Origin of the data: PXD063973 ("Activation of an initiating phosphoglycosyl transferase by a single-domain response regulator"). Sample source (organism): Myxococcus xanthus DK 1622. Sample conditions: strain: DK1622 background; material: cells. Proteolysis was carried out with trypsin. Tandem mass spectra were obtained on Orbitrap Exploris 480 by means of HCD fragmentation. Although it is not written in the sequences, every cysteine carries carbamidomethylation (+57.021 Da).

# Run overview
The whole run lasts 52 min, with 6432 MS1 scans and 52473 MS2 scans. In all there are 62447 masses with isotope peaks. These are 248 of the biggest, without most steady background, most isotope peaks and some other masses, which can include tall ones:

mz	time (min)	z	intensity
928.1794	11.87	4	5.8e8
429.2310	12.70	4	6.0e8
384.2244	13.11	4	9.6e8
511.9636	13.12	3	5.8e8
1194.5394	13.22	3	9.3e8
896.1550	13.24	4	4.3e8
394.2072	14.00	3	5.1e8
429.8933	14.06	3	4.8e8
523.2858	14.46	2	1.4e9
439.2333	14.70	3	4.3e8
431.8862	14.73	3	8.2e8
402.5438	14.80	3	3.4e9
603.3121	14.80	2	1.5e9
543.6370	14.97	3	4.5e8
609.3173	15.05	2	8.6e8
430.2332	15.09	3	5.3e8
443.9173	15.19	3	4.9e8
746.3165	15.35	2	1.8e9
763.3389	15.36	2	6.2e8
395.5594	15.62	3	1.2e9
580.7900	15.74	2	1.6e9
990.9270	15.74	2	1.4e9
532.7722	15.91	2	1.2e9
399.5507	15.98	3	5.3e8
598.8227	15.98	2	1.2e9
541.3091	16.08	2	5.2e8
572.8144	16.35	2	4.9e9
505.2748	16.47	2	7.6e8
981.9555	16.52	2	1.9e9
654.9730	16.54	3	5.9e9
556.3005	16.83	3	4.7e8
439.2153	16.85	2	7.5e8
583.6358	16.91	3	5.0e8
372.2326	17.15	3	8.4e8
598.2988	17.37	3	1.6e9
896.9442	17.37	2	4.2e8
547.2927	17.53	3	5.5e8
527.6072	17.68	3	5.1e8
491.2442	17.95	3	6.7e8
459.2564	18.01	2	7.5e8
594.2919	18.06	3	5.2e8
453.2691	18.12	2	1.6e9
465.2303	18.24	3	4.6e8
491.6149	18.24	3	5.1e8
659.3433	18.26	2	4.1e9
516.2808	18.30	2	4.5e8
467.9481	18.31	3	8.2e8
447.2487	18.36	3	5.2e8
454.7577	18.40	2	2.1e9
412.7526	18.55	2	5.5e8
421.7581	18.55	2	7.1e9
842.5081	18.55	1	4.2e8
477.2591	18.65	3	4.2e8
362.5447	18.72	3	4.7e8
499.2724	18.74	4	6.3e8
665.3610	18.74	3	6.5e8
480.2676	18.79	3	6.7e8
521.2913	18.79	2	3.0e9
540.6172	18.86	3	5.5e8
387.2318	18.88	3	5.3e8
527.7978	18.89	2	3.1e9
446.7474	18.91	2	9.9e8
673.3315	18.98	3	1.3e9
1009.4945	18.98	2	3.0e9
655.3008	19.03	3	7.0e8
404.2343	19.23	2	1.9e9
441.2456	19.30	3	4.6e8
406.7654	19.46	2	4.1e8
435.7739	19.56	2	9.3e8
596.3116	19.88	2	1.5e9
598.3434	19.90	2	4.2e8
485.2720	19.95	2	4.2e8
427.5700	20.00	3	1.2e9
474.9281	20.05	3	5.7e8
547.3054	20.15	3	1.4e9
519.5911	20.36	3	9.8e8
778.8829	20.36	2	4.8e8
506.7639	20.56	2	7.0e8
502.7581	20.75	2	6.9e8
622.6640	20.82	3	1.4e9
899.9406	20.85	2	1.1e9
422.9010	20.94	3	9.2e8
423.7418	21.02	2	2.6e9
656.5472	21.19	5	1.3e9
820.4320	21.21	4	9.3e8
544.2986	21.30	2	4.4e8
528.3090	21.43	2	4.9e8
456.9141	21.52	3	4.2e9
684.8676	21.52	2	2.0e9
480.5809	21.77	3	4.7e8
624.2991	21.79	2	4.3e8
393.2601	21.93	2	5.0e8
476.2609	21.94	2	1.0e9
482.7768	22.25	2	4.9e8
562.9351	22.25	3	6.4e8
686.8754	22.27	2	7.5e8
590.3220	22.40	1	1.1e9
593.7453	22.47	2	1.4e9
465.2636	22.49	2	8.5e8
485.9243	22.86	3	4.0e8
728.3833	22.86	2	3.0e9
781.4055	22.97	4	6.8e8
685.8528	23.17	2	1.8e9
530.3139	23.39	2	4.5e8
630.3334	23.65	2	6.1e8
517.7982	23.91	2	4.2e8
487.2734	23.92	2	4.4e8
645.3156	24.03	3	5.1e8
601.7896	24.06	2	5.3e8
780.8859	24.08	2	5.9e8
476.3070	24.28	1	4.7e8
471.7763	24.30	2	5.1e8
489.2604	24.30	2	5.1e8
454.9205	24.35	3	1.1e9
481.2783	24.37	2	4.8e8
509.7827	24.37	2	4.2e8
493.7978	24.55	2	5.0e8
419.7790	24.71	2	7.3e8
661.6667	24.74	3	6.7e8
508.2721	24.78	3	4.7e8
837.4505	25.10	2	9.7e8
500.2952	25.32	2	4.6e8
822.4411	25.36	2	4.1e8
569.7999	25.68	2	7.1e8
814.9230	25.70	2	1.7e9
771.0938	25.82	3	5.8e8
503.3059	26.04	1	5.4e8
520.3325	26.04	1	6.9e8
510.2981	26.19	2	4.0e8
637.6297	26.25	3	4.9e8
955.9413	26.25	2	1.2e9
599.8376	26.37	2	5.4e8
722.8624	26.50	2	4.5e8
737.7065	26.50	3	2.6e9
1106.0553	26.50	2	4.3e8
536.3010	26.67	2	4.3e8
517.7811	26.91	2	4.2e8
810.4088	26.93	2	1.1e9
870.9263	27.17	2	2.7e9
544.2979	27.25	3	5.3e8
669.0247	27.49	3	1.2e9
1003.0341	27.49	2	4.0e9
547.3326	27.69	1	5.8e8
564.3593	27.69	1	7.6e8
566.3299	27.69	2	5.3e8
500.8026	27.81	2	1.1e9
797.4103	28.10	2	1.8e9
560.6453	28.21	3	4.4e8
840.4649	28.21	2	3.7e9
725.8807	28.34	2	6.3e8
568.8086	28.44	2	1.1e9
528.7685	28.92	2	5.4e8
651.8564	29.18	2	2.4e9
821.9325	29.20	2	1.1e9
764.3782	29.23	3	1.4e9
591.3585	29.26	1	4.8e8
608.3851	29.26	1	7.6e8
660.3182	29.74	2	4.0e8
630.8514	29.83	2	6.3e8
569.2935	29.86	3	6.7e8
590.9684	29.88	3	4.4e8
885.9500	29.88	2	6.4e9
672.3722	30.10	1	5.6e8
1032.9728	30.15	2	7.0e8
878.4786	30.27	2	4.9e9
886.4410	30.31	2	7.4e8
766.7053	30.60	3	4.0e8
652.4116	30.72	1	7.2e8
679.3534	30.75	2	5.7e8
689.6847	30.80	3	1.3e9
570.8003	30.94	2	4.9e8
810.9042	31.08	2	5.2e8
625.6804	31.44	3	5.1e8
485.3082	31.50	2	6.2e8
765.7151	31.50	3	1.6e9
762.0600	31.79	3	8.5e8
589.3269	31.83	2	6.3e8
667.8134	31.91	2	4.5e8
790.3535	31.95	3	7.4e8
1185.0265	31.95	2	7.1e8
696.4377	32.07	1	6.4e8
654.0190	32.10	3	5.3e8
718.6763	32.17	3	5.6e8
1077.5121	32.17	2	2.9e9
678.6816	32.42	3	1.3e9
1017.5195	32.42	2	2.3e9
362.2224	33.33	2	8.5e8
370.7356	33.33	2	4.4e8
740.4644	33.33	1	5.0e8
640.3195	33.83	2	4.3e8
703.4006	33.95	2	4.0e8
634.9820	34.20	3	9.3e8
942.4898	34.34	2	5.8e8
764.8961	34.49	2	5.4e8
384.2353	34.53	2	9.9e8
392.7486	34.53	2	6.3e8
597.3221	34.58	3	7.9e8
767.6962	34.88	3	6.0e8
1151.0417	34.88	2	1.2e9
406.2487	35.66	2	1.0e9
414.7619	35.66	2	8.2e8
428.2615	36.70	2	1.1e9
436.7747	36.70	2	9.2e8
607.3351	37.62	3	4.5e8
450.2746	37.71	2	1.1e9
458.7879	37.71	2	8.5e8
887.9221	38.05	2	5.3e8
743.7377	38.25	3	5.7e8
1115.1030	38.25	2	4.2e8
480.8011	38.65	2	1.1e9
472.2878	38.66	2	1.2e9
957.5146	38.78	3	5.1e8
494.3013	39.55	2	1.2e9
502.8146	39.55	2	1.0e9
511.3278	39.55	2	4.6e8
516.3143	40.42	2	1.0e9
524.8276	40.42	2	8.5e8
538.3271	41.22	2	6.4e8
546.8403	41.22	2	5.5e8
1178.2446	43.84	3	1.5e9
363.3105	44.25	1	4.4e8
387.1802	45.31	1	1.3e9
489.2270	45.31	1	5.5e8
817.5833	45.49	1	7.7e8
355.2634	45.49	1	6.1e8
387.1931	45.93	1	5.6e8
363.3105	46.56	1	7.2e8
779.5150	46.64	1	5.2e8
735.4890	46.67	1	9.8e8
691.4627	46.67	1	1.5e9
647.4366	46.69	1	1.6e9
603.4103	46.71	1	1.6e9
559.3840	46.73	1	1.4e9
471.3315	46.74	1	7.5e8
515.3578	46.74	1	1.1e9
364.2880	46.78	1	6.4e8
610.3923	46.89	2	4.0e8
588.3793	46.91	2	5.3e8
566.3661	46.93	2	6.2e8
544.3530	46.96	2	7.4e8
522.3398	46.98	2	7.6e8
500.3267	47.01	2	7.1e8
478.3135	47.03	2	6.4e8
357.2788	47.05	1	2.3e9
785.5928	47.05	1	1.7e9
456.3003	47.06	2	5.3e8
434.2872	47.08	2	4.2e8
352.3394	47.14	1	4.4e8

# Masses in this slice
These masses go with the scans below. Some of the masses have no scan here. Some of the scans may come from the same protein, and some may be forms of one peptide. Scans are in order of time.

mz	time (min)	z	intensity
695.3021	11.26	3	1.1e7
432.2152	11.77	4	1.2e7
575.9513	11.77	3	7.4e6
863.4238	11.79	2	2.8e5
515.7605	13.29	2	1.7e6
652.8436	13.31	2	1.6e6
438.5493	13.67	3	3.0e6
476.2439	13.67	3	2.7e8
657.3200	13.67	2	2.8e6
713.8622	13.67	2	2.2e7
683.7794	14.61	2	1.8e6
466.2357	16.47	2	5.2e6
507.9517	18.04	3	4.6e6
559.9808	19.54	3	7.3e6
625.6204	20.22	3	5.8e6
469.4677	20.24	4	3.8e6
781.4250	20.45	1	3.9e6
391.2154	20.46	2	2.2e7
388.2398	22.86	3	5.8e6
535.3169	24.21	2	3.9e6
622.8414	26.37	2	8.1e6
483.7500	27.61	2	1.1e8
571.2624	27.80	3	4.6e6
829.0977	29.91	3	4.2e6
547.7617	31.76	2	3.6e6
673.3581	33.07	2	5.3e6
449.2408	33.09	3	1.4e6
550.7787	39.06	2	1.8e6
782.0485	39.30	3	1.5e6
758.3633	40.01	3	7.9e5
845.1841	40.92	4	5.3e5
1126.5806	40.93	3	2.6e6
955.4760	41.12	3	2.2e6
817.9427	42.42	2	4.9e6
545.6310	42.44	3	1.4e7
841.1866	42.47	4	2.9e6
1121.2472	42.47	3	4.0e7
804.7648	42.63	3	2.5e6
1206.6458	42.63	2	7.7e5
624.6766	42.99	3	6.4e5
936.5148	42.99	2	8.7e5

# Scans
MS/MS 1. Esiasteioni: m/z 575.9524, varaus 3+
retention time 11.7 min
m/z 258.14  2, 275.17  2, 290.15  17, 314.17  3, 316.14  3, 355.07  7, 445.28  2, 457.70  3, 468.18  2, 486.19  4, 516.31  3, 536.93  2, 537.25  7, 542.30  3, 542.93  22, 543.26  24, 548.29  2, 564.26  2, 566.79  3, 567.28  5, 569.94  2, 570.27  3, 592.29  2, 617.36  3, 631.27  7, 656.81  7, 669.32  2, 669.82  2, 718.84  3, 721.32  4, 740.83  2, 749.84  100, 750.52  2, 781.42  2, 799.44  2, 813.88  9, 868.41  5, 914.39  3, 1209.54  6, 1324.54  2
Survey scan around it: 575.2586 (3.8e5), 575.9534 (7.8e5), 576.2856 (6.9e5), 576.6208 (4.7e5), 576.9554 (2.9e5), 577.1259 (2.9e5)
Ranking:
1. VKGEERIPGEPEDDR (secure)
Protein: 2-oxoisovalerate dehydrogenase complex, E1 component, beta subunit (MXAN_4565, Q1D3P0)
Peak identities: 290.15: y2, 631.27: y5, 316.14: y5^2+, 914.39: y8, 457.70: y8^2+, 592.29: y10^2+, 656.81: y11^2+, 721.32: y12^2+, 749.84: y13^2+, 813.88: y14^2+, 542.93: y14^3+, 548.29: b10^2+, 718.84: b13^2+, 740.83: y13-H2O^2+, 569.94: p-H2O^3+, 570.27: p-NH3^3+, 543.26: y14^3+ iso1

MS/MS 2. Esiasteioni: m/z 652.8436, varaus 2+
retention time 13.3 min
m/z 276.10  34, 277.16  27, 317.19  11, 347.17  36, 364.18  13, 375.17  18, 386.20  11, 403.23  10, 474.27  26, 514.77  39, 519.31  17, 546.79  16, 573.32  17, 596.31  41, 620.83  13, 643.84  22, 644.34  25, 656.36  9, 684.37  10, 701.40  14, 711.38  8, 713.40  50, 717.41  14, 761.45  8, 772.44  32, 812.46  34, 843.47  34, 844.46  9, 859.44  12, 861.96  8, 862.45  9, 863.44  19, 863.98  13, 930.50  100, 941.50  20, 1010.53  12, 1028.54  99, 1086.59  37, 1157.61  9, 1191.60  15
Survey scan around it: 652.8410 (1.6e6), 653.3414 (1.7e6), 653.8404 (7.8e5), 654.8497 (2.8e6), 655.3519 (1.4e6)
Ranking:
1. IYSEVGHGTTIK (secure)
Protein: histidine kinase (MXAN_3879, Q1D5L4)
Peak identities: 519.31: y5, 713.40: y7, 812.46: y8, 941.50: y9, 1028.54: y10, 514.77: y10^2+, 1191.60: y11, 596.31: y11^2+, 277.16: b2, 364.18: b3, 1010.53: y10-H2O, 643.84: p-H2O^2+, 644.34: p-NH3^2+

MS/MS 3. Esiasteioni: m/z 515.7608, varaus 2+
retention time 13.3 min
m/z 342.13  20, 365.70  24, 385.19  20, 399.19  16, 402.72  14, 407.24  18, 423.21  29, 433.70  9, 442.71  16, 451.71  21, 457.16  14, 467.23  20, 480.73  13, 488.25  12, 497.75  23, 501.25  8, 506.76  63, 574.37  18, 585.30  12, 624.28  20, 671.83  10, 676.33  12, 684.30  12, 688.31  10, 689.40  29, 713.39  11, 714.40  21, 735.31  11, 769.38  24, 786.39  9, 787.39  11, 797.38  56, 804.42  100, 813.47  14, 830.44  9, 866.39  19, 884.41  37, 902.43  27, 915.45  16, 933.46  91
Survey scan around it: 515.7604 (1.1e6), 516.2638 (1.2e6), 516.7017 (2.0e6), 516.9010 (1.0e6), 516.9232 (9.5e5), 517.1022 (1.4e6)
Ranking:
1. PEDDRALSK (secure)
Protein: 2-oxoisovalerate dehydrogenase complex, E1 component, beta subunit (MXAN_4565, Q1D3P0)
Peak identities: 574.37: y5, 689.40: y6, 804.42: y7, 402.72: y7^2+, 933.46: y8, 467.23: y8^2+, 342.13: b3, 457.16: b4, 684.30: b6, 797.38: b7, 399.19: b7^2+, 884.41: b8, 442.71: b8^2+, 915.45: y8-H2O, 866.39: b8-H2O, 433.70: b8-H2O^2+, 769.38: a7, 506.76: p-H2O^2+

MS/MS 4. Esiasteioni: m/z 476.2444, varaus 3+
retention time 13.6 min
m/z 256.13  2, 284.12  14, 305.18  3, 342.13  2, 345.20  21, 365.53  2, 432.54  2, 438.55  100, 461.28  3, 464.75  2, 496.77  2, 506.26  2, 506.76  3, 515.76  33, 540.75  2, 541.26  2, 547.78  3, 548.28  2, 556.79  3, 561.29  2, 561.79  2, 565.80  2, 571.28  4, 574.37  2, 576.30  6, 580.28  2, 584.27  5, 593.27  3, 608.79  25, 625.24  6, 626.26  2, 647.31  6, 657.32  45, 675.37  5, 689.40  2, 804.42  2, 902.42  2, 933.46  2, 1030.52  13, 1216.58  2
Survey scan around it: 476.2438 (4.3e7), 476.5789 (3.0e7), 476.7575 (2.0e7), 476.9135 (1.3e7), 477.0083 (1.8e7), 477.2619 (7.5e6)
Against scan 3, the neutral mass is about 396.20 Da heavier. The peaks in common include that scan's y5, y6, y7 and y8.
Ranking:
1. IPGEPEDDRALSK (secure)
Protein: 2-oxoisovalerate dehydrogenase complex, E1 component, beta subunit (MXAN_4565, Q1D3P0)
Peak identities: 574.37: y5, 689.40: y6, 345.20: y6^2+, 804.42: y7, 933.46: y8, 1030.52: y9, 515.76: y9^2+, 580.28: y10^2+, 1216.58: y11, 608.79: y11^2+, 657.32: y12^2+, 438.55: y12^3+, 540.75: b10^2+, 506.76: y9-H2O^2+, 571.28: y10-H2O^2+, 284.12: PGE internal, 342.13: PED internal, 625.24: PGEPED internal, 541.26: b10^2+ iso1

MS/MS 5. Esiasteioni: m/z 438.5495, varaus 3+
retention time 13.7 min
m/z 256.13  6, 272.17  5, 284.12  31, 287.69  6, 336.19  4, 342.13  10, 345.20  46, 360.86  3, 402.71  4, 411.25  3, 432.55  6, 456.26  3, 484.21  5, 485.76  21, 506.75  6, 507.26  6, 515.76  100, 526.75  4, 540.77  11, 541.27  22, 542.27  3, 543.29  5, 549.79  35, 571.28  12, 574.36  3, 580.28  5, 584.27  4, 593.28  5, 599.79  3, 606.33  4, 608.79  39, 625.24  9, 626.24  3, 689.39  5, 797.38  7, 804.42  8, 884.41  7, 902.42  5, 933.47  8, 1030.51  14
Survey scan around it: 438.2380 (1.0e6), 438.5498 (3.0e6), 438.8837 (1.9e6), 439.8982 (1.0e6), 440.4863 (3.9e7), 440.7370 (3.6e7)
Against scan 4, this peptide measures about 113.08 Da lighter. The two peak together, so the shorter may have broken off the longer in the ion source. Shared peaks include that scan's y6, y6^2+, y7, y8, y9, y9^2+, y10^2+ and y11^2+. Moved by the same mass, divided by the ion's charge: scan 4's b10^2+ to 484.21 (b9^2+ here).
Ranking:
1. PGEPEDDRALSK (secure)
Protein: 2-oxoisovalerate dehydrogenase complex, E1 component, beta subunit (MXAN_4565, Q1D3P0)
Peak identities: 574.36: y5, 287.69: y5^2+, 689.39: y6, 345.20: y6^2+, 804.42: y7, 402.71: y7^2+, 933.47: y8, 1030.51: y9, 515.76: y9^2+, 580.28: y10^2+, 608.79: y11^2+, 284.12: b3, 625.24: b6, 484.21: b9^2+, 584.27: b11^2+, 336.19: y6-H2O^2+, 506.75: y9-H2O^2+, 507.26: y9-NH3^2+, 571.28: y10-H2O^2+, 599.79: y11-H2O^2+, 256.13: a3, 432.55: p-H2O^3+, 342.13: PED internal, 456.26: DRAL internal

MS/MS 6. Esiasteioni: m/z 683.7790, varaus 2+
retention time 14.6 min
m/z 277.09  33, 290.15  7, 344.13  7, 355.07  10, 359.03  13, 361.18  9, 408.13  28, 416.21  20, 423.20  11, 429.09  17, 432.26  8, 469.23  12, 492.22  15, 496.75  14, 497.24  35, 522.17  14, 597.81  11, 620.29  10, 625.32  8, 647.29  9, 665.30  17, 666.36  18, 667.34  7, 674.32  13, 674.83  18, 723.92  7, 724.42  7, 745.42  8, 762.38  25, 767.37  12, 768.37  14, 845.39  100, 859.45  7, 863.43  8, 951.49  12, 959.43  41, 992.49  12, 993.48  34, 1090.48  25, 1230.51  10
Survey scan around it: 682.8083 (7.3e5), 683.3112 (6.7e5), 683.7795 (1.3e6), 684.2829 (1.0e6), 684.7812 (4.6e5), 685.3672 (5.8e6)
Ranking:
1. M(ox)EMNPQQMADR (secure)
Protein: DUF883 domain-containing protein (MXAN_2718, Q1D8T8)
Peak identities: 290.15: y2, 361.18: y3, 492.22: y4, 620.29: y5, 845.39: y7, 423.20: y7^2+, 959.43: y8, 1090.48: y9, 277.09: b2, 408.13: b3, 522.17: b4, 344.13: b3-CH4SO

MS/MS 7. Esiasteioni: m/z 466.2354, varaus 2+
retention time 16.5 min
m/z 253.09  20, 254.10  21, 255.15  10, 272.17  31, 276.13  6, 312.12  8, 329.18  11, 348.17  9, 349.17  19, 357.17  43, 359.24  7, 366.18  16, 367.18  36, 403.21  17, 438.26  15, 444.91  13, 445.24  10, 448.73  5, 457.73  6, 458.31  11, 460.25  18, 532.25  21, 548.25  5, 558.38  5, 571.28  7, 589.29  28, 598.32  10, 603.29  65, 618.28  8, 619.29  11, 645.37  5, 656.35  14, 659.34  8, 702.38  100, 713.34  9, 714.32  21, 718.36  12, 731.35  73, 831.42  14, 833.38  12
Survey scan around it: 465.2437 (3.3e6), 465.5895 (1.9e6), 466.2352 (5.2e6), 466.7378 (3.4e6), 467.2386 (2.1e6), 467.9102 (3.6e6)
Ranking:
1. SLQAEMPR (secure)
Protein: histidine kinase (MXAN_3879, Q1D5L4)
Peak identities: 272.17: y2, 403.21: y3, 532.25: y4, 603.29: y5, 731.35: y6, 366.18: y6^2+, 329.18: b3, 255.15: y2-NH3, 713.34: y6-H2O, 714.32: y6-NH3, 357.17: y6-H2O^2+

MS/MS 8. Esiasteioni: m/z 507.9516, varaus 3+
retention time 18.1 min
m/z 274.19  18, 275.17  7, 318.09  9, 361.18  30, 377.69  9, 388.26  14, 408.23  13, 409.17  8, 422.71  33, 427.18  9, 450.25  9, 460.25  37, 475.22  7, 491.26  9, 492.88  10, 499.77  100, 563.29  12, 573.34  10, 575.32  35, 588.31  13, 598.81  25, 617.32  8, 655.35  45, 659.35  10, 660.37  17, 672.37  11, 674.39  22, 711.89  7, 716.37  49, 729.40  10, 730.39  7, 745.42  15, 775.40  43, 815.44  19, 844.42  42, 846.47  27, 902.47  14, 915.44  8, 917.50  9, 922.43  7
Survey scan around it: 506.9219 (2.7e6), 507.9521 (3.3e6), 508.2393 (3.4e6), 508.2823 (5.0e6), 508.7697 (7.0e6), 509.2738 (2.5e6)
Ranking:
1. VIIASGHGANVDIGAK (probable)
Protein: histidine kinase (MXAN_3879, Q1D5L4)
Peak identities: 275.17: y3, 388.26: y4, 491.26: y10^2+, 563.29: y12^2+, 598.81: y13^2+, 655.35: y14^2+, 711.89: y15^2+
Further peaks fit a co-eluting peptide: VATAVSELAR (2+, m/z 508.79): 575.32: y5, 674.39: y6, 745.42: y7, 846.47: y8, 917.50: y9

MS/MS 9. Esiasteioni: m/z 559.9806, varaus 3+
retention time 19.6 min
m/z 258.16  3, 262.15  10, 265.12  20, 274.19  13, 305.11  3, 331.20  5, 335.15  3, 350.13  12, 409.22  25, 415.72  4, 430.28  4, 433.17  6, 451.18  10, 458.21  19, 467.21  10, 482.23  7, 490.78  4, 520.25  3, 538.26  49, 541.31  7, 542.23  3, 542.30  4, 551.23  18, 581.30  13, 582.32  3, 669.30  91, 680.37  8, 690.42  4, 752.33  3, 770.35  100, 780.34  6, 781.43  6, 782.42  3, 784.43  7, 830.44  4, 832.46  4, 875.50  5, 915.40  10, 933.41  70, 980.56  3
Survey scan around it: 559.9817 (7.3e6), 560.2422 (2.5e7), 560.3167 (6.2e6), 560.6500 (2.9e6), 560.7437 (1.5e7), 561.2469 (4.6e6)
Ranking:
1. IVREGTQLTVVSYGR (probable)
Protein: 2-oxoisovalerate dehydrogenase complex, E1 component, beta subunit (MXAN_4565, Q1D3P0)
Peak identities: 482.23: y4, 581.30: y5, 680.37: y6, 781.43: y7, 784.43: b7, 980.56: b9-H2O, 490.78: b9-H2O^2+
Further peaks fit a co-eluting peptide: GEYTMEFSR (2+, m/z 560.24): 262.15: y2, 350.13: b3, 409.22: y3, 451.18: b4, 538.26: y4, 669.30: y5, 770.35: y6, 933.41: y7

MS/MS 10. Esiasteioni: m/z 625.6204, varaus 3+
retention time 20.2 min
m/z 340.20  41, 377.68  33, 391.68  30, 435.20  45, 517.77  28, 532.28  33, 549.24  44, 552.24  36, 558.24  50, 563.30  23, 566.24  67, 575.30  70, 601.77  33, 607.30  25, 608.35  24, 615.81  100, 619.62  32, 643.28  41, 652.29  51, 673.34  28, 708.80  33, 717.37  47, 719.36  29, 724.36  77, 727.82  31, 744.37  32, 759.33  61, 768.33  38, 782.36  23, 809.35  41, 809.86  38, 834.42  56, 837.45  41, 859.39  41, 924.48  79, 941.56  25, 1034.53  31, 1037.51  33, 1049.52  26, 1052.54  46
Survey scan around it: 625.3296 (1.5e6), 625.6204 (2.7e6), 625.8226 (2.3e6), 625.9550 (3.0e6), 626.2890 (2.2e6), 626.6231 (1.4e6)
Ranking:
1. GSIYHSHSFDATMTHIA (secure)
Protein: 2-oxoisovalerate dehydrogenase complex, E1 component, beta subunit (MXAN_4565, Q1D3P0)
Peak identities: 340.20: y3, 673.34: y6, 744.37: y7, 859.39: y8, 727.82: y13^2+, 809.35: y14^2+, 782.36: b7, 391.68: b7^2+, 435.20: b8^2+, 566.24: b10^2+, 601.77: b11^2+, 652.29: b12^2+, 768.33: b14^2+, 643.28: b12-H2O^2+, 708.80: b13-H2O^2+, 759.33: b14-H2O^2+, 619.62: p-H2O^3+

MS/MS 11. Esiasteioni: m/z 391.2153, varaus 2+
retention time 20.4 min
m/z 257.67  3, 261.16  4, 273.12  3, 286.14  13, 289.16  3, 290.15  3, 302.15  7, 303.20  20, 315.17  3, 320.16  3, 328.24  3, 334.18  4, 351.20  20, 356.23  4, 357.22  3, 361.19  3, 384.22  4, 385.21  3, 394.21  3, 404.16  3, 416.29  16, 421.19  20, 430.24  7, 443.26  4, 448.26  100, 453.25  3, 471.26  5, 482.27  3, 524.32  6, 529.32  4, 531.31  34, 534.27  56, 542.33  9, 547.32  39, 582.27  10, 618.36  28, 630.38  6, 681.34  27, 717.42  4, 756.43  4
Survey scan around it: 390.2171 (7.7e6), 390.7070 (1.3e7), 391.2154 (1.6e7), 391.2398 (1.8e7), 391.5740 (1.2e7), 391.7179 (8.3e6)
Ranking:
1. YAVPFGK (probable)
Protein: 2-oxoisovalerate dehydrogenase complex, E1 component, beta subunit (MXAN_4565, Q1D3P0)
Peak identities: 351.20: y3, 448.26: y4, 547.32: y5, 618.36: y6, 334.18: b3, 430.24: y4-H2O, 302.15: PFG internal

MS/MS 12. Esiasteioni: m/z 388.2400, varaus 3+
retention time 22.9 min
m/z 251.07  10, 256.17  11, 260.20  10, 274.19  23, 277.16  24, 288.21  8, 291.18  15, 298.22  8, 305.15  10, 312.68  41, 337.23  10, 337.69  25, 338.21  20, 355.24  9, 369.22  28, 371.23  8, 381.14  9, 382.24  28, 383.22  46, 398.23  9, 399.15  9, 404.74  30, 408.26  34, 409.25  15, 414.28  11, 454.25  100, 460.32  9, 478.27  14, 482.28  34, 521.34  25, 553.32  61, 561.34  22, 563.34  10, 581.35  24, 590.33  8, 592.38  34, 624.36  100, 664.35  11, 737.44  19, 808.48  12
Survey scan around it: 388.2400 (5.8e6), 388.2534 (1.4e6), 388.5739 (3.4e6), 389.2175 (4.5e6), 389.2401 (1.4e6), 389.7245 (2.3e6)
Ranking:
1. QLLAIAVAHAR (secure)
Protein: NADPH-dependent FMN reductase (MXAN_6498, Q1CYA2)
Peak identities: 383.22: y3, 454.25: y4, 553.32: y5, 277.16: y5^2+, 624.36: y6, 312.68: y6^2+, 737.44: y7, 369.22: y7^2+, 808.48: y8, 404.74: y8^2+, 355.24: b3, 337.23: b3-H2O, 338.21: b3-NH3, 408.26: b4-H2O, 521.34: b5-H2O, 592.38: b6-H2O, 382.24: p-H2O^3+, 256.17: AIA internal

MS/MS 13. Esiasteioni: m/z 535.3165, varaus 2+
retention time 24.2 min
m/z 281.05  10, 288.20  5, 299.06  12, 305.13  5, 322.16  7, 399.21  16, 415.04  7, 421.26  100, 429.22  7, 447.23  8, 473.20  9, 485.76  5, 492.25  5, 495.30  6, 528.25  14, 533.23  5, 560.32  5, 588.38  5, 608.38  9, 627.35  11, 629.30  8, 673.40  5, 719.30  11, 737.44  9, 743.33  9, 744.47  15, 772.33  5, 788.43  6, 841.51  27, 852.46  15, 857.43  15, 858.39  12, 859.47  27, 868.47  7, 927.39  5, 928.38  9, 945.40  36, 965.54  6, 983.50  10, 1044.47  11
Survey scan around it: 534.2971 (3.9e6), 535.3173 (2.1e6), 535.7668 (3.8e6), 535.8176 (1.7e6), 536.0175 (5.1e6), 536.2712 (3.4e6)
Ranking:
1. LDPGVQLLSK (favoured)
Protein: histidine kinase (MXAN_3879, Q1D5L4), if the peptide is right
Peak identities: 588.38: y5, 744.47: y7, 841.51: y8, 421.26: y8^2+

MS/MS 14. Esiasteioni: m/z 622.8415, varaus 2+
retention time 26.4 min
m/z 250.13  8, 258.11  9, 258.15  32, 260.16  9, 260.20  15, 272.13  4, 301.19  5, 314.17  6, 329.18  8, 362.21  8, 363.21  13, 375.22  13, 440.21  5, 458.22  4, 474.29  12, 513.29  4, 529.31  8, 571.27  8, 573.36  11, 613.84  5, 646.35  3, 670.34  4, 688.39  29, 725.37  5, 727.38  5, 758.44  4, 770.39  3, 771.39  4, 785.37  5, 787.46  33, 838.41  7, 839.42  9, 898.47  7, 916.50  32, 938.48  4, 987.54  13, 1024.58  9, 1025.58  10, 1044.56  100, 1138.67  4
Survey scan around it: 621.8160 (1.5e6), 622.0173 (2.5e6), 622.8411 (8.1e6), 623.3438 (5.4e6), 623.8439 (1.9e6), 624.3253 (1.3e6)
Ranking:
1. SLGAEVDVVDLK (secure)
Protein: NADPH-dependent FMN reductase (MXAN_6498, Q1CYA2)
Peak identities: 260.20: y2, 375.22: y3, 474.29: y4, 573.36: y5, 688.39: y6, 787.46: y7, 916.50: y8, 987.54: y9, 1044.56: y10, 258.15: b3, 329.18: b4, 458.22: b5, 771.39: b8, 440.21: b5-H2O, 301.19: a4, 613.84: p-H2O^2+, 258.11: GAE internal

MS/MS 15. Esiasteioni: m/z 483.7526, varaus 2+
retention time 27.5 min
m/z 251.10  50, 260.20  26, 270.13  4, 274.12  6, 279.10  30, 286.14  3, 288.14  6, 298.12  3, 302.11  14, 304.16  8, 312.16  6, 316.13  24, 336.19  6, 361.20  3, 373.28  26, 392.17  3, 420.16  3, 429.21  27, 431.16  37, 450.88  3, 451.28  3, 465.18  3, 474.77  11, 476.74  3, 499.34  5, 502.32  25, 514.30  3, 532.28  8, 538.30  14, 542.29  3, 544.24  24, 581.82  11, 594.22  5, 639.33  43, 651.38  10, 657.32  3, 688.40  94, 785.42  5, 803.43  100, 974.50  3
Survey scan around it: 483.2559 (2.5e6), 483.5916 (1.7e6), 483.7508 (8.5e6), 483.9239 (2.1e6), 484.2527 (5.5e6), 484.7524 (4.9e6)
Ranking:
1. YDWELIK (secure)
Protein: 2-oxoisovalerate dehydrogenase complex, E1 component, beta subunit (MXAN_4565, Q1D3P0)
Peak identities: 260.20: y2, 373.28: y3, 502.32: y4, 688.40: y5, 803.43: y6, 279.10: b2, 465.18: b3, 594.22: b4, 336.19: y5-NH3^2+, 785.42: y6-H2O, 251.10: a2, 274.12: DW-CO internal, 288.14: WE-CO internal, 298.12: WE-H2O internal, 302.11: DW internal, 316.13: WE internal, 429.21: WEL internal, 431.16: DWE internal, 542.29: WELI internal, 544.24: DWEL internal

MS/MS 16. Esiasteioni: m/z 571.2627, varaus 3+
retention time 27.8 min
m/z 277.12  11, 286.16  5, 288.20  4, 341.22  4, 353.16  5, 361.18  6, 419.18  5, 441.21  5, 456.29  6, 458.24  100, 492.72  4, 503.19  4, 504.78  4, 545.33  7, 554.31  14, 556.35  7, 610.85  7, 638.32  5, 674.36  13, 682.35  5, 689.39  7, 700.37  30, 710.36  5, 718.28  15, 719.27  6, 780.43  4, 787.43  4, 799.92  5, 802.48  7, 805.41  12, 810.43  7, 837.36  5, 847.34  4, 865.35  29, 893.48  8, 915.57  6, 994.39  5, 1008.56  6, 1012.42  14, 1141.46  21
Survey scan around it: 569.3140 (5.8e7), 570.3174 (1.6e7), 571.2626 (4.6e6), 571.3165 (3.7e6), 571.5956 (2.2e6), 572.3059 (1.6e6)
Ranking:
1. SQHSYDFFELPEGR (secure)
Protein: Gamma-glutamylcyclotransferase (MXAN_3680, Q1D656)
Peak identities: 361.18: y3, 458.24: y4, 286.16: y5^2+, 700.37: y6, 353.16: b3, 718.28: b6, 865.35: b7, 1012.42: b8, 1141.46: b9, 441.21: y4-NH3, 682.35: y6-H2O, 847.34: b7-H2O, 277.12: FE internal, 503.19: HSYD internal

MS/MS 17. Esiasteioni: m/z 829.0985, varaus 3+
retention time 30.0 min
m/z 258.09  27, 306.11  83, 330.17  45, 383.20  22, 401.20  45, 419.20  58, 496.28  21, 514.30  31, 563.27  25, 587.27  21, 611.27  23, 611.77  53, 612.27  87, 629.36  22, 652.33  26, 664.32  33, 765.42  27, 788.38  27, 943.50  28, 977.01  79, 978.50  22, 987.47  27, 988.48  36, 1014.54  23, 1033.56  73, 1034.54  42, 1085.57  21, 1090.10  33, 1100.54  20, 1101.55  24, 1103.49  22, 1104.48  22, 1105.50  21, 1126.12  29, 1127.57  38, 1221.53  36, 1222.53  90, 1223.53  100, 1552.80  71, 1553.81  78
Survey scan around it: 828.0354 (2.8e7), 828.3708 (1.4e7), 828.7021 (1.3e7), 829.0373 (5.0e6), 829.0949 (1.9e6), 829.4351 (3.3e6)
Ranking: none found

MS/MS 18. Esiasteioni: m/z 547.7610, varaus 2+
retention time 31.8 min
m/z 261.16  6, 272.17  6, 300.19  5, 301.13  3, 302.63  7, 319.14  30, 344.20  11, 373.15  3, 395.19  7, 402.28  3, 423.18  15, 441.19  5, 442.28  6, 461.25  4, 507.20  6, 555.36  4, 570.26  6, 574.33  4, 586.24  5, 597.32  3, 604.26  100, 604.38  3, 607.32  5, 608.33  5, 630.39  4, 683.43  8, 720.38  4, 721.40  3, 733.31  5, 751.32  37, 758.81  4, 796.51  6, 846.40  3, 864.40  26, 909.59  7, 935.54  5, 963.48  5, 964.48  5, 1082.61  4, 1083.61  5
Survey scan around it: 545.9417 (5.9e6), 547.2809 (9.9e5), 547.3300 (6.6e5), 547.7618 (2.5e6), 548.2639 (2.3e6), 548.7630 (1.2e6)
Ranking:
1. MVLEGDSTSR (favoured)
Protein: Sigma 54-interacting transcriptional regulator (HNV28_30085, A0A7Y4INN9), if the peptide is right
Peak identities: 751.32: y7, 864.40: y8, 963.48: y9, 344.20: b3, 302.63: y6-H2O^2+, 733.31: y7-H2O, 846.40: y8-H2O, 964.48: y9 iso1

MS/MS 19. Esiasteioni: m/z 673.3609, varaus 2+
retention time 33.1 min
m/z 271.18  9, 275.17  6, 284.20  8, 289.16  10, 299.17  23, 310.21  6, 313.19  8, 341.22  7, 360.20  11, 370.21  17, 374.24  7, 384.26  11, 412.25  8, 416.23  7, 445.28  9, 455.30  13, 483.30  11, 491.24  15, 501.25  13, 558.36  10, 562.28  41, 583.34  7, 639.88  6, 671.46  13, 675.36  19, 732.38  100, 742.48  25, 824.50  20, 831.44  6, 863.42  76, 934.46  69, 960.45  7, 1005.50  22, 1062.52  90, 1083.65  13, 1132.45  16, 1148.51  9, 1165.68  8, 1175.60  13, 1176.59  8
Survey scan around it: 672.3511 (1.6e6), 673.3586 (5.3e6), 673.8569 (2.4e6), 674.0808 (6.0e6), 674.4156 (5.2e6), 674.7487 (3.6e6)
Ranking:
1. GIIGAAMGIAMAGGR (secure)
Protein: 2-oxoisovalerate dehydrogenase complex, E1 component, beta subunit (MXAN_4565, Q1D3P0)
Peak identities: 289.16: y3, 360.20: y4, 491.24: y5, 562.28: y6, 675.36: y7, 732.38: y8, 863.42: y9, 934.46: y10, 1005.50: y11, 1062.52: y12, 1175.60: y13, 284.20: b3, 341.22: b4, 313.19: IGAA internal

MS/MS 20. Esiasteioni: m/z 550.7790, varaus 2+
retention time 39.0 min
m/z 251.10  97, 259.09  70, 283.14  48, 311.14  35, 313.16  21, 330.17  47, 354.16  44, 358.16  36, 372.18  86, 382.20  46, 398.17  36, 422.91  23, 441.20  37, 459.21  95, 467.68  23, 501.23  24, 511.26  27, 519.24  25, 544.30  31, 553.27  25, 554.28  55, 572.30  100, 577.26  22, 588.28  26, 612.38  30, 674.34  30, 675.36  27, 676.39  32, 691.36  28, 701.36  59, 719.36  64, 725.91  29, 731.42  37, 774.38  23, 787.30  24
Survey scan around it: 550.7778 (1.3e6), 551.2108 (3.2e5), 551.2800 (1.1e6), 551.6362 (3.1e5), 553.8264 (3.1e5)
Ranking:
1. TVEELFYSL (probable)
Protein: 2-oxoisovalerate dehydrogenase complex, E1 component, beta subunit (MXAN_4565, Q1D3P0)
Peak identities: 382.20: y3, 330.17: b3, 459.21: b4, 572.30: b5, 719.36: b6, 511.26: y4-H2O, 441.20: b4-H2O, 554.28: b5-H2O, 701.36: b6-H2O, 544.30: a5, 354.16: EEL-H2O internal, 358.16: VEE internal, 372.18: EEL internal, 398.17: FYS internal

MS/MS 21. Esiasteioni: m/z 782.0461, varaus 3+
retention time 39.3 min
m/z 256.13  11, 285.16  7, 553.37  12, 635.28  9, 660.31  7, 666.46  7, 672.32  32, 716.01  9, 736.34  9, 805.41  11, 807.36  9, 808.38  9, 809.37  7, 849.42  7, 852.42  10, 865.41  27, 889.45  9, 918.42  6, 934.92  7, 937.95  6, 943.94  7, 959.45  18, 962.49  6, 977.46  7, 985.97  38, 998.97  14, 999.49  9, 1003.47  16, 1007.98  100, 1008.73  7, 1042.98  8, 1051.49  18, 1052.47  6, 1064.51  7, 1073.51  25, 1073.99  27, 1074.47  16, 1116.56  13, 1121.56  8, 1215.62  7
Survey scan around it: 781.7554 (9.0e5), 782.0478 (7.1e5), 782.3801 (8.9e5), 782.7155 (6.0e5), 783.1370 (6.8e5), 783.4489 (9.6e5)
Ranking:
1. VVMPSTPLDAYGLLITACQEK and a calcium ion in place of two protons (+37.947 Da), position not fixed by the fragments (uncertain)
Protein: 2-oxoisovalerate dehydrogenase complex, E1 component, beta subunit (MXAN_4565, Q1D3P0), if the peptide is right
Peak identities: 635.28: y5, 736.34: y6, 849.42: y7, 962.49: y8, 865.41: y15^2+, 959.45: y17^2+, 1007.98: y18^2+, 672.32: y18^3+, 1073.51: y19^2+, 716.01: y19^3+, 808.38: y14-NH3^2+, 998.97: y18-H2O^2+

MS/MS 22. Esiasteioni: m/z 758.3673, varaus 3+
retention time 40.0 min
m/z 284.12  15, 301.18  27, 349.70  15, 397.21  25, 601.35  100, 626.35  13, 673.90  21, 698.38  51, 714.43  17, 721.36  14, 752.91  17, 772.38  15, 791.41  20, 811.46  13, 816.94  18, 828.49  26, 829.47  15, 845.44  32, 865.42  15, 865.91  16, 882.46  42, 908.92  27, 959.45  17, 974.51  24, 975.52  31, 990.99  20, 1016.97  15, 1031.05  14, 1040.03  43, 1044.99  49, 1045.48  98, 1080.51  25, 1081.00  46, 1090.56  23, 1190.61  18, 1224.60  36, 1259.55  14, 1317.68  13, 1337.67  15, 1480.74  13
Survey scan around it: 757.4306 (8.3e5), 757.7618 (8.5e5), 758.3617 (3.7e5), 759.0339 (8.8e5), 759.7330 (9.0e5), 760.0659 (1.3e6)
Ranking:
1. LAGNTSWSTFGDWNLPMVVR with a sodium ion in place of a proton (+21.982 Da); the site is not settled (probable)
Protein: 2-oxoisovalerate dehydrogenase complex, E1 component, beta subunit (MXAN_4565, Q1D3P0)
Peak identities: 601.35: y5, 301.18: y5^2+, 714.43: y6, 828.49: y7, 772.38: y13^2+, 865.42: y14^2+, 908.92: y15^2+, 959.45: y16^2+, 1044.99: y18^2+, 1080.51: y19^2+, 1259.55: b12, 811.46: y7-NH3, 1337.67: y11-H2O, 1045.48: y18^2+ iso1

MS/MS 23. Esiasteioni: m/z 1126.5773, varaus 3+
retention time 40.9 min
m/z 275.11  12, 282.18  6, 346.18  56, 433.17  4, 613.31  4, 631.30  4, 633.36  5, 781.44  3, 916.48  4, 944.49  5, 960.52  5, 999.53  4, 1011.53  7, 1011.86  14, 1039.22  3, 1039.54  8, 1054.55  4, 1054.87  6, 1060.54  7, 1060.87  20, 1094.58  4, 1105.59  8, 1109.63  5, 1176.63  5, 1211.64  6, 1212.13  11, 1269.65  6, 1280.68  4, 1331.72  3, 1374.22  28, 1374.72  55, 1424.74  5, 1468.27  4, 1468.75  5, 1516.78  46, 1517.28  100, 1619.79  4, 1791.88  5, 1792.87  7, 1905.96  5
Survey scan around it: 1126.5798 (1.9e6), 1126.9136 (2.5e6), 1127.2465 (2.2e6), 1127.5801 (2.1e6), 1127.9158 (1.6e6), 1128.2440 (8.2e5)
Ranking:
1. VVM(ox)PSTPLDAYGLLITACQEKNPVMFLEPK (probable)
Protein: 2-oxoisovalerate dehydrogenase complex, E1 component, beta subunit (MXAN_4565, Q1D3P0)
Peak identities: 633.36: y5, 960.52: y8, 1331.72: y11, 1619.79: y13, 1791.88: y15, 1094.58: y19^2+, 1211.64: y21^2+, 1374.22: y24^2+, 1424.74: y25^2+, 1468.27: y26^2+, 1516.78: y27^2+, 1011.53: y27^3+, 1060.54: y28^3+, 346.18: b3, 631.30: b6, 944.49: y16-NH3^2+, 282.18: b3-CH4SO, 613.31: b6-H2O, 433.17: M(ox)PST internal, 1011.86: y27^3+ iso1, 1060.87: y28^3+ iso1, 1374.72: y24^2+ iso1, 1517.28: y27^2+ iso1, 1792.87: y15 iso1

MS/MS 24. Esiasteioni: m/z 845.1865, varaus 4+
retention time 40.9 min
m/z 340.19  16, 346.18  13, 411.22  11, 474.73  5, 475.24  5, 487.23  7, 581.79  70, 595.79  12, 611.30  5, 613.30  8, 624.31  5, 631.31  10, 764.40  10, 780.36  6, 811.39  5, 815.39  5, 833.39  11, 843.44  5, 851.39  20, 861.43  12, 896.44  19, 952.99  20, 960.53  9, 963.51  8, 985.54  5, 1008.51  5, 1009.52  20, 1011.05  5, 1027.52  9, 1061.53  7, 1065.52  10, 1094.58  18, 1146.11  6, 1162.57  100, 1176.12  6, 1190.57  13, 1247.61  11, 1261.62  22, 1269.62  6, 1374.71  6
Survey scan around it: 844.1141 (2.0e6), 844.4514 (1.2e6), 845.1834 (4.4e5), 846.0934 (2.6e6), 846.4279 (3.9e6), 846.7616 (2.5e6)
Same neutral mass as scan 23, in a different charge state and at about the same time. Shared peaks include that scan's b3, b6, y8 and y19^2+.
Ranking:
1. VVM(ox)PSTPLDAYGLLITACQEKNPVMFLEPK (probable)
Protein: 2-oxoisovalerate dehydrogenase complex, E1 component, beta subunit (MXAN_4565, Q1D3P0)
Peak identities: 764.40: y6, 960.53: y8, 896.44: y15^2+, 952.99: y16^2+, 1009.52: y17^2+, 1094.58: y19^2+, 1176.12: y20^2+, 346.18: b3, 631.31: b6, 1027.52: b10, 1190.57: b11, 1247.61: b12, 613.30: b6-H2O, 963.51: b10-CH4SO, 340.19: LEP internal
Further peaks fit a co-eluting peptide: FGMTTELAPIEALPGFSEAVAEGAK (3+, m/z 846.09): 780.36: b7, 851.39: b8, 861.43: y9, 1061.53: b10, 1065.52: y11, 1162.57: y12, 1261.62: b12

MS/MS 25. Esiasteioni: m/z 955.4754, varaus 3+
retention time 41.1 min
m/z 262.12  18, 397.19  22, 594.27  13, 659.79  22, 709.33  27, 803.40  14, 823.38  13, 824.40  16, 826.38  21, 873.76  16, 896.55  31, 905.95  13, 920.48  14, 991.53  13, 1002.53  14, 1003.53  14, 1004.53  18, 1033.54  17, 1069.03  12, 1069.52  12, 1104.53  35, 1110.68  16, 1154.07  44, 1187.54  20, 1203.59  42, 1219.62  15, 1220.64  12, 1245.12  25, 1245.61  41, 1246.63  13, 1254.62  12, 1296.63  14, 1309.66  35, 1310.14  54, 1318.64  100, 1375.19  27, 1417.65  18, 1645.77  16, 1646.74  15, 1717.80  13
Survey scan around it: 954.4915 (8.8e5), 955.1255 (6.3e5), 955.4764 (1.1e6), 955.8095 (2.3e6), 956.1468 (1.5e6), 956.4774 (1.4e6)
Ranking: unidentified

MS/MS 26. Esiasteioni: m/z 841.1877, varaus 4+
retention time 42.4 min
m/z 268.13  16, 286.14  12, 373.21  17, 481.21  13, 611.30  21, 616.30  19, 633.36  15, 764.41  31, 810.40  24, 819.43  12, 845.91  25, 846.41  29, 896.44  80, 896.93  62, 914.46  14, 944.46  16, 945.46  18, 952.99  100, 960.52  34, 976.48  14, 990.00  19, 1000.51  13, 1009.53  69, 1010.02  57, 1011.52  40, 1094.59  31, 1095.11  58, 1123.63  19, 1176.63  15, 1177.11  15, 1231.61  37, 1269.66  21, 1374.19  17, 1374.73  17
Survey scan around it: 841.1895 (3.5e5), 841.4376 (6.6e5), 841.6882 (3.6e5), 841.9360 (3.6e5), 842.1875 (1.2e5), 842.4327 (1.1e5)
Relative to scan 23, this peptide measures about 15.99 Da lighter. Shared peaks include that scan's y5, y8, y19^2+ and y24^2+.
Ranking:
1. VVMPSTPLDAYGLLITACQEKNPVMFLEPK (probable)
Protein: 2-oxoisovalerate dehydrogenase complex, E1 component, beta subunit (MXAN_4565, Q1D3P0)
Peak identities: 373.21: y3, 633.36: y5, 764.41: y6, 960.52: y8, 810.40: y13^2+, 845.91: y14^2+, 896.44: y15^2+, 952.99: y16^2+, 1009.53: y17^2+, 1094.59: y19^2+, 1374.19: y24^2+, 1011.52: b10, 1231.61: b12, 944.46: y16-NH3^2+, 1000.51: y17-H2O^2+, 286.14: PST internal, 611.30: PSTPLD internal, 846.41: y14^2+ iso1

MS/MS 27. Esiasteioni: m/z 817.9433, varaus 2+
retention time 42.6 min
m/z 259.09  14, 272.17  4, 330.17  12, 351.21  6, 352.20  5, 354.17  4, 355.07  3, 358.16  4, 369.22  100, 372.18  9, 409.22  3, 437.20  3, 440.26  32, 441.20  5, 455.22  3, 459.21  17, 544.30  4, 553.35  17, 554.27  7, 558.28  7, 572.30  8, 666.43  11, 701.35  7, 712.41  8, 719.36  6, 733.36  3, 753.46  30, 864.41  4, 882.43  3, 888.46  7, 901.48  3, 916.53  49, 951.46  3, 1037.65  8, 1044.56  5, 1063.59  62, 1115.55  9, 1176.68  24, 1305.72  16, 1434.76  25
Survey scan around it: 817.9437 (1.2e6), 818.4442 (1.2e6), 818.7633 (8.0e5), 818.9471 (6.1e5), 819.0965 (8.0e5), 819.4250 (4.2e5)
Relative to scan 20, the neutral mass is about 534.33 Da heavier. Shared peaks include scan 20's b3, b4, b5 and b6. Moved by the same mass: that scan's y3 to 916.53 (y8 here).
Ranking:
1. TVEELFYSLLAPPR (secure)
Protein: 2-oxoisovalerate dehydrogenase complex, E1 component, beta subunit (MXAN_4565, Q1D3P0)
Peak identities: 272.17: y2, 369.22: y3, 440.26: y4, 553.35: y5, 666.43: y6, 753.46: y7, 916.53: y8, 1063.59: y9, 1176.68: y10, 1305.72: y11, 1434.76: y12, 330.17: b3, 459.21: b4, 572.30: b5, 719.36: b6, 882.43: b7, 351.21: y3-H2O, 352.20: y3-NH3, 441.20: b4-H2O, 701.35: b6-H2O, 864.41: b7-H2O, 544.30: a5, 259.09: EE internal, 354.17: EEL-H2O internal, 358.16: VEE internal, 372.18: EEL internal

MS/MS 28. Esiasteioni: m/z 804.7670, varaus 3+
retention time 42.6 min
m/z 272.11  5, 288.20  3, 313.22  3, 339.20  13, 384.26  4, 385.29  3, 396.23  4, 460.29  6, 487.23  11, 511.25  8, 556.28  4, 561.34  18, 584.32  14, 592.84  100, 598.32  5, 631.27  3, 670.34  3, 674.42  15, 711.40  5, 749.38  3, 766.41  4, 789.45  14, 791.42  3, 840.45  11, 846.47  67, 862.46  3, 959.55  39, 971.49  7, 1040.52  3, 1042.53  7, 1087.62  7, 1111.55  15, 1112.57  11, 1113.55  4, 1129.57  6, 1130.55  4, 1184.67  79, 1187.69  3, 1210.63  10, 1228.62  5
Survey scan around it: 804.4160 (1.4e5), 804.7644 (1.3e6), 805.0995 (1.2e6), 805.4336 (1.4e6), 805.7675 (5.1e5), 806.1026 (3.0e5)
Ranking:
1. GIGLADALEMASVPQLGDITTAIR (secure)
Protein: 2-oxoisovalerate dehydrogenase complex, E1 component, beta subunit (MXAN_4565, Q1D3P0)
Peak identities: 288.20: y2, 460.29: y4, 561.34: y5, 674.42: y6, 789.45: y7, 846.47: y8, 959.55: y9, 1087.62: y10, 1184.67: y11, 592.84: y11^2+, 598.32: b7, 711.40: b8, 840.45: b9, 971.49: b10, 1042.53: b11, 1129.57: b12, 1228.62: b13, 584.32: y11-NH3^2+, 1111.55: b12-H2O, 1210.63: b13-H2O, 339.20: PQL internal, 396.23: PQLG internal, 511.25: PQLGD internal

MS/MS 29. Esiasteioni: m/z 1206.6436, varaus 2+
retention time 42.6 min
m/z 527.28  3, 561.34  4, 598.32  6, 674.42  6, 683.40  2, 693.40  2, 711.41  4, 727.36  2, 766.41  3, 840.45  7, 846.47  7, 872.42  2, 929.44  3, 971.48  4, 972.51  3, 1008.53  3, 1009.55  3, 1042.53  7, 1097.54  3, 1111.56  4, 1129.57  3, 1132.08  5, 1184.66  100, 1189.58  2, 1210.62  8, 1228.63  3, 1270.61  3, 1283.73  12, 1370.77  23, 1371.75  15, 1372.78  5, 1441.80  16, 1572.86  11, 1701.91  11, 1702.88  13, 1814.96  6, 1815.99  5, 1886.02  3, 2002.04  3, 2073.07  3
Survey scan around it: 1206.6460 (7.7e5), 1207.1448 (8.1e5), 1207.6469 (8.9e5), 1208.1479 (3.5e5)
Same neutral mass as scan 28, in a different charge state and at about the same time. Shared peaks include that scan's b10, b11, b12, b13, y5, y6, y8 and y11.
Ranking:
1. GIGLADALEMASVPQLGDITTAIR (probable)
Protein: 2-oxoisovalerate dehydrogenase complex, E1 component, beta subunit (MXAN_4565, Q1D3P0)
Peak identities: 561.34: y5, 674.42: y6, 846.47: y8, 1184.66: y11, 1283.73: y12, 1370.77: y13, 1441.80: y14, 1572.86: y15, 1701.91: y16, 1814.96: y17, 1886.02: y18, 527.28: b6, 598.32: b7, 711.41: b8, 840.45: b9, 971.48: b10, 1042.53: b11, 1129.57: b12, 1228.63: b13, 693.40: b8-H2O, 1111.56: b12-H2O, 1210.62: b13-H2O

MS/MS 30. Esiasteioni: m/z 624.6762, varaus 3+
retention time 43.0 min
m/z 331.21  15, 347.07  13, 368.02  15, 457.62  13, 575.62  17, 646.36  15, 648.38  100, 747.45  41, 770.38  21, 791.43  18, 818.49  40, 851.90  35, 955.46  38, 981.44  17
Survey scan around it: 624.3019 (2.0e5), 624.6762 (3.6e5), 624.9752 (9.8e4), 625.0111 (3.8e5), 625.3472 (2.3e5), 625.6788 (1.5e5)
Ranking:
1. ANPGTCLLGAVAVGFLVGR (probable)
Protein: DUF883 domain-containing protein (MXAN_2718, Q1D8T8)
Peak identities: 331.21: y3, 648.38: y6, 747.45: y7, 818.49: y8, 955.46: b10

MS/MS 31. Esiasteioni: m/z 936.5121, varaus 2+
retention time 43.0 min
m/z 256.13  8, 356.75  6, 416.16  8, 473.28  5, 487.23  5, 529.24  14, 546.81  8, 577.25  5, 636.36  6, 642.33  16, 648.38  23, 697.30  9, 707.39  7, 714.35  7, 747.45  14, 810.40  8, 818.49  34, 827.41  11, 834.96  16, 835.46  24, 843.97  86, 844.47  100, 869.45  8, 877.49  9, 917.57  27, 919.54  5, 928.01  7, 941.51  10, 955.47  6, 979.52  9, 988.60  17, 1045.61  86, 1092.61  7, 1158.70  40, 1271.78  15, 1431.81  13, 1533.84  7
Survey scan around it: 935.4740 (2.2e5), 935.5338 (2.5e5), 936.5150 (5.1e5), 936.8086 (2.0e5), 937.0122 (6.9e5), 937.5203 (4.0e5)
Same neutral mass as scan 30, at another charge and at about the same time. The peaks in common include that scan's b10, y6, y7 and y8.
Ranking:
1. ANPGTCLLGAVAVGFLVGR (secure)
Protein: DUF883 domain-containing protein (MXAN_2718, Q1D8T8)
Peak identities: 648.38: y6, 747.45: y7, 818.49: y8, 917.57: y9, 988.60: y10, 1045.61: y11, 1158.70: y12, 1271.78: y13, 1431.81: y14, 843.97: y17^2+, 827.41: b8, 955.47: b10, 834.96: y17-H2O^2+, 835.46: y17-NH3^2+, 697.30: b7-NH3, 928.01: p-NH3^2+, 256.13: PGT internal, 416.16: PGTC internal, 529.24: PGTCL internal, 642.33: PGTCLL internal, 844.47: y17^2+ iso1

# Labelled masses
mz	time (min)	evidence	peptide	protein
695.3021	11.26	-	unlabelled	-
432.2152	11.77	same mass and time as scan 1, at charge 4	VKGEERIPGEPEDDR	2-oxoisovalerate dehydrogenase complex, E1 component, beta subunit (Q1D3P0)
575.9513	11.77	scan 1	VKGEERIPGEPEDDR	2-oxoisovalerate dehydrogenase complex, E1 component, beta subunit (Q1D3P0)
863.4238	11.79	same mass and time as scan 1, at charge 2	VKGEERIPGEPEDDR	2-oxoisovalerate dehydrogenase complex, E1 component, beta subunit (Q1D3P0)
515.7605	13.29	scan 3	PEDDRALSK	2-oxoisovalerate dehydrogenase complex, E1 component, beta subunit (Q1D3P0)
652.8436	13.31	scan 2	IYSEVGHGTTIK	histidine kinase (Q1D5L4)
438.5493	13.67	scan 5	PGEPEDDRALSK	2-oxoisovalerate dehydrogenase complex, E1 component, beta subunit (Q1D3P0)
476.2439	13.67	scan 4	IPGEPEDDRALSK	2-oxoisovalerate dehydrogenase complex, E1 component, beta subunit (Q1D3P0)
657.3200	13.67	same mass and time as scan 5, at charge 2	PGEPEDDRALSK	2-oxoisovalerate dehydrogenase complex, E1 component, beta subunit (Q1D3P0)
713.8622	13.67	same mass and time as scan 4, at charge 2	IPGEPEDDRALSK	2-oxoisovalerate dehydrogenase complex, E1 component, beta subunit (Q1D3P0)
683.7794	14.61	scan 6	M(ox)EMNPQQMADR	DUF883 domain-containing protein (Q1D8T8)
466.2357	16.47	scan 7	SLQAEMPR	histidine kinase (Q1D5L4)
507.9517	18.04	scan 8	VIIASGHGANVDIGAK	histidine kinase (Q1D5L4)
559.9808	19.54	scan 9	IVREGTQLTVVSYGR	2-oxoisovalerate dehydrogenase complex, E1 component, beta subunit (Q1D3P0)
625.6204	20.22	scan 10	GSIYHSHSFDATMTHIA	2-oxoisovalerate dehydrogenase complex, E1 component, beta subunit (Q1D3P0)
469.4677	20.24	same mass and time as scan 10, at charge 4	GSIYHSHSFDATMTHIA	2-oxoisovalerate dehydrogenase complex, E1 component, beta subunit (Q1D3P0)
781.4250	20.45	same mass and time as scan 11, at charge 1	YAVPFGK	2-oxoisovalerate dehydrogenase complex, E1 component, beta subunit (Q1D3P0)
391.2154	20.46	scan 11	YAVPFGK	2-oxoisovalerate dehydrogenase complex, E1 component, beta subunit (Q1D3P0)
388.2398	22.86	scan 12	QLLAIAVAHAR	NADPH-dependent FMN reductase (Q1CYA2)
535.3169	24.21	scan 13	LDPGVQLLSK (uncertain)	histidine kinase (Q1D5L4), if the peptide is right
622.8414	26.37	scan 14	SLGAEVDVVDLK	NADPH-dependent FMN reductase (Q1CYA2)
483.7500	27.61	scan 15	YDWELIK	2-oxoisovalerate dehydrogenase complex, E1 component, beta subunit (Q1D3P0)
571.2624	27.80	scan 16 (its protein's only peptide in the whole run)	SQHSYDFFELPEGR	Gamma-glutamylcyclotransferase (Q1D656) (rests on one peptide)
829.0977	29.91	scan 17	unlabelled	-
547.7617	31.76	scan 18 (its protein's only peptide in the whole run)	MVLEGDSTSR (uncertain)	Sigma 54-interacting transcriptional regulator (A0A7Y4INN9), if the peptide is right (rests on one peptide)
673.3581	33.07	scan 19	GIIGAAMGIAMAGGR	2-oxoisovalerate dehydrogenase complex, E1 component, beta subunit (Q1D3P0)
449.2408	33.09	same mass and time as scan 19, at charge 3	GIIGAAMGIAMAGGR	2-oxoisovalerate dehydrogenase complex, E1 component, beta subunit (Q1D3P0)
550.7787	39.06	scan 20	TVEELFYSL	2-oxoisovalerate dehydrogenase complex, E1 component, beta subunit (Q1D3P0)
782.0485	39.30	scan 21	VVMPSTPLDAYGLLITACQEK and a calcium ion in place of two protons (+37.947 Da), position not fixed by the fragments (only a guess)	2-oxoisovalerate dehydrogenase complex, E1 component, beta subunit (Q1D3P0), if the peptide is right
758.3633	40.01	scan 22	LAGNTSWSTFGDWNLPMVVR, carrying a sodium ion in place of a proton (+21.982 Da) at an undetermined site	2-oxoisovalerate dehydrogenase complex, E1 component, beta subunit (Q1D3P0)
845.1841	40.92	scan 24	VVM(ox)PSTPLDAYGLLITACQEKNPVMFLEPK	2-oxoisovalerate dehydrogenase complex, E1 component, beta subunit (Q1D3P0)
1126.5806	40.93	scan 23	VVM(ox)PSTPLDAYGLLITACQEKNPVMFLEPK	2-oxoisovalerate dehydrogenase complex, E1 component, beta subunit (Q1D3P0)
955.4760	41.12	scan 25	unlabelled	-
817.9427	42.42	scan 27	TVEELFYSLLAPPR	2-oxoisovalerate dehydrogenase complex, E1 component, beta subunit (Q1D3P0)
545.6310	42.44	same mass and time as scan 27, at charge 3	TVEELFYSLLAPPR	2-oxoisovalerate dehydrogenase complex, E1 component, beta subunit (Q1D3P0)
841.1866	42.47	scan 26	VVMPSTPLDAYGLLITACQEKNPVMFLEPK	2-oxoisovalerate dehydrogenase complex, E1 component, beta subunit (Q1D3P0)
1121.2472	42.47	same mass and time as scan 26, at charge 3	VVMPSTPLDAYGLLITACQEKNPVMFLEPK	2-oxoisovalerate dehydrogenase complex, E1 component, beta subunit (Q1D3P0)
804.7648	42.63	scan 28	GIGLADALEMASVPQLGDITTAIR	2-oxoisovalerate dehydrogenase complex, E1 component, beta subunit (Q1D3P0)
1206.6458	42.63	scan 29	GIGLADALEMASVPQLGDITTAIR	2-oxoisovalerate dehydrogenase complex, E1 component, beta subunit (Q1D3P0)
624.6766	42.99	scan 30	ANPGTCLLGAVAVGFLVGR	DUF883 domain-containing protein (Q1D8T8)
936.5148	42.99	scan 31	ANPGTCLLGAVAVGFLVGR	DUF883 domain-containing protein (Q1D8T8)

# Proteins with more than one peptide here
- Scans 1, 3, 4, 5, 9, 10, 11, 15, 19, 20, 22, 23, 24, 26, 27, 28 and 29: 14 peptides of 2-oxoisovalerate dehydrogenase complex, E1 component, beta subunit (MXAN_4565, Q1D3P0). These scans cover residues 55-69, 89-108, 117-133, 137-166, 171-189, 212-218, 221-235, 265-271, 300-313 and 322-345 of its 352 residues. Scan 21 may belong here too.
- Scans 2, 7 and 8: 3 peptides of histidine kinase (MXAN_3879, Q1D5L4). These scans cover residues 560-571, 577-584 and 820-835 of its 862 residues. Scan 13 may belong here too.
- Scans 6, 30 and 31: 2 peptides of DUF883 domain-containing protein (MXAN_2718, Q1D8T8). These scans cover residues 21-31 and 63-81 of its 86 residues.
- Scans 12 and 14: 2 peptides of NADPH-dependent FMN reductase (MXAN_6498, Q1CYA2). These scans cover residues 21-43 of its 183 residues.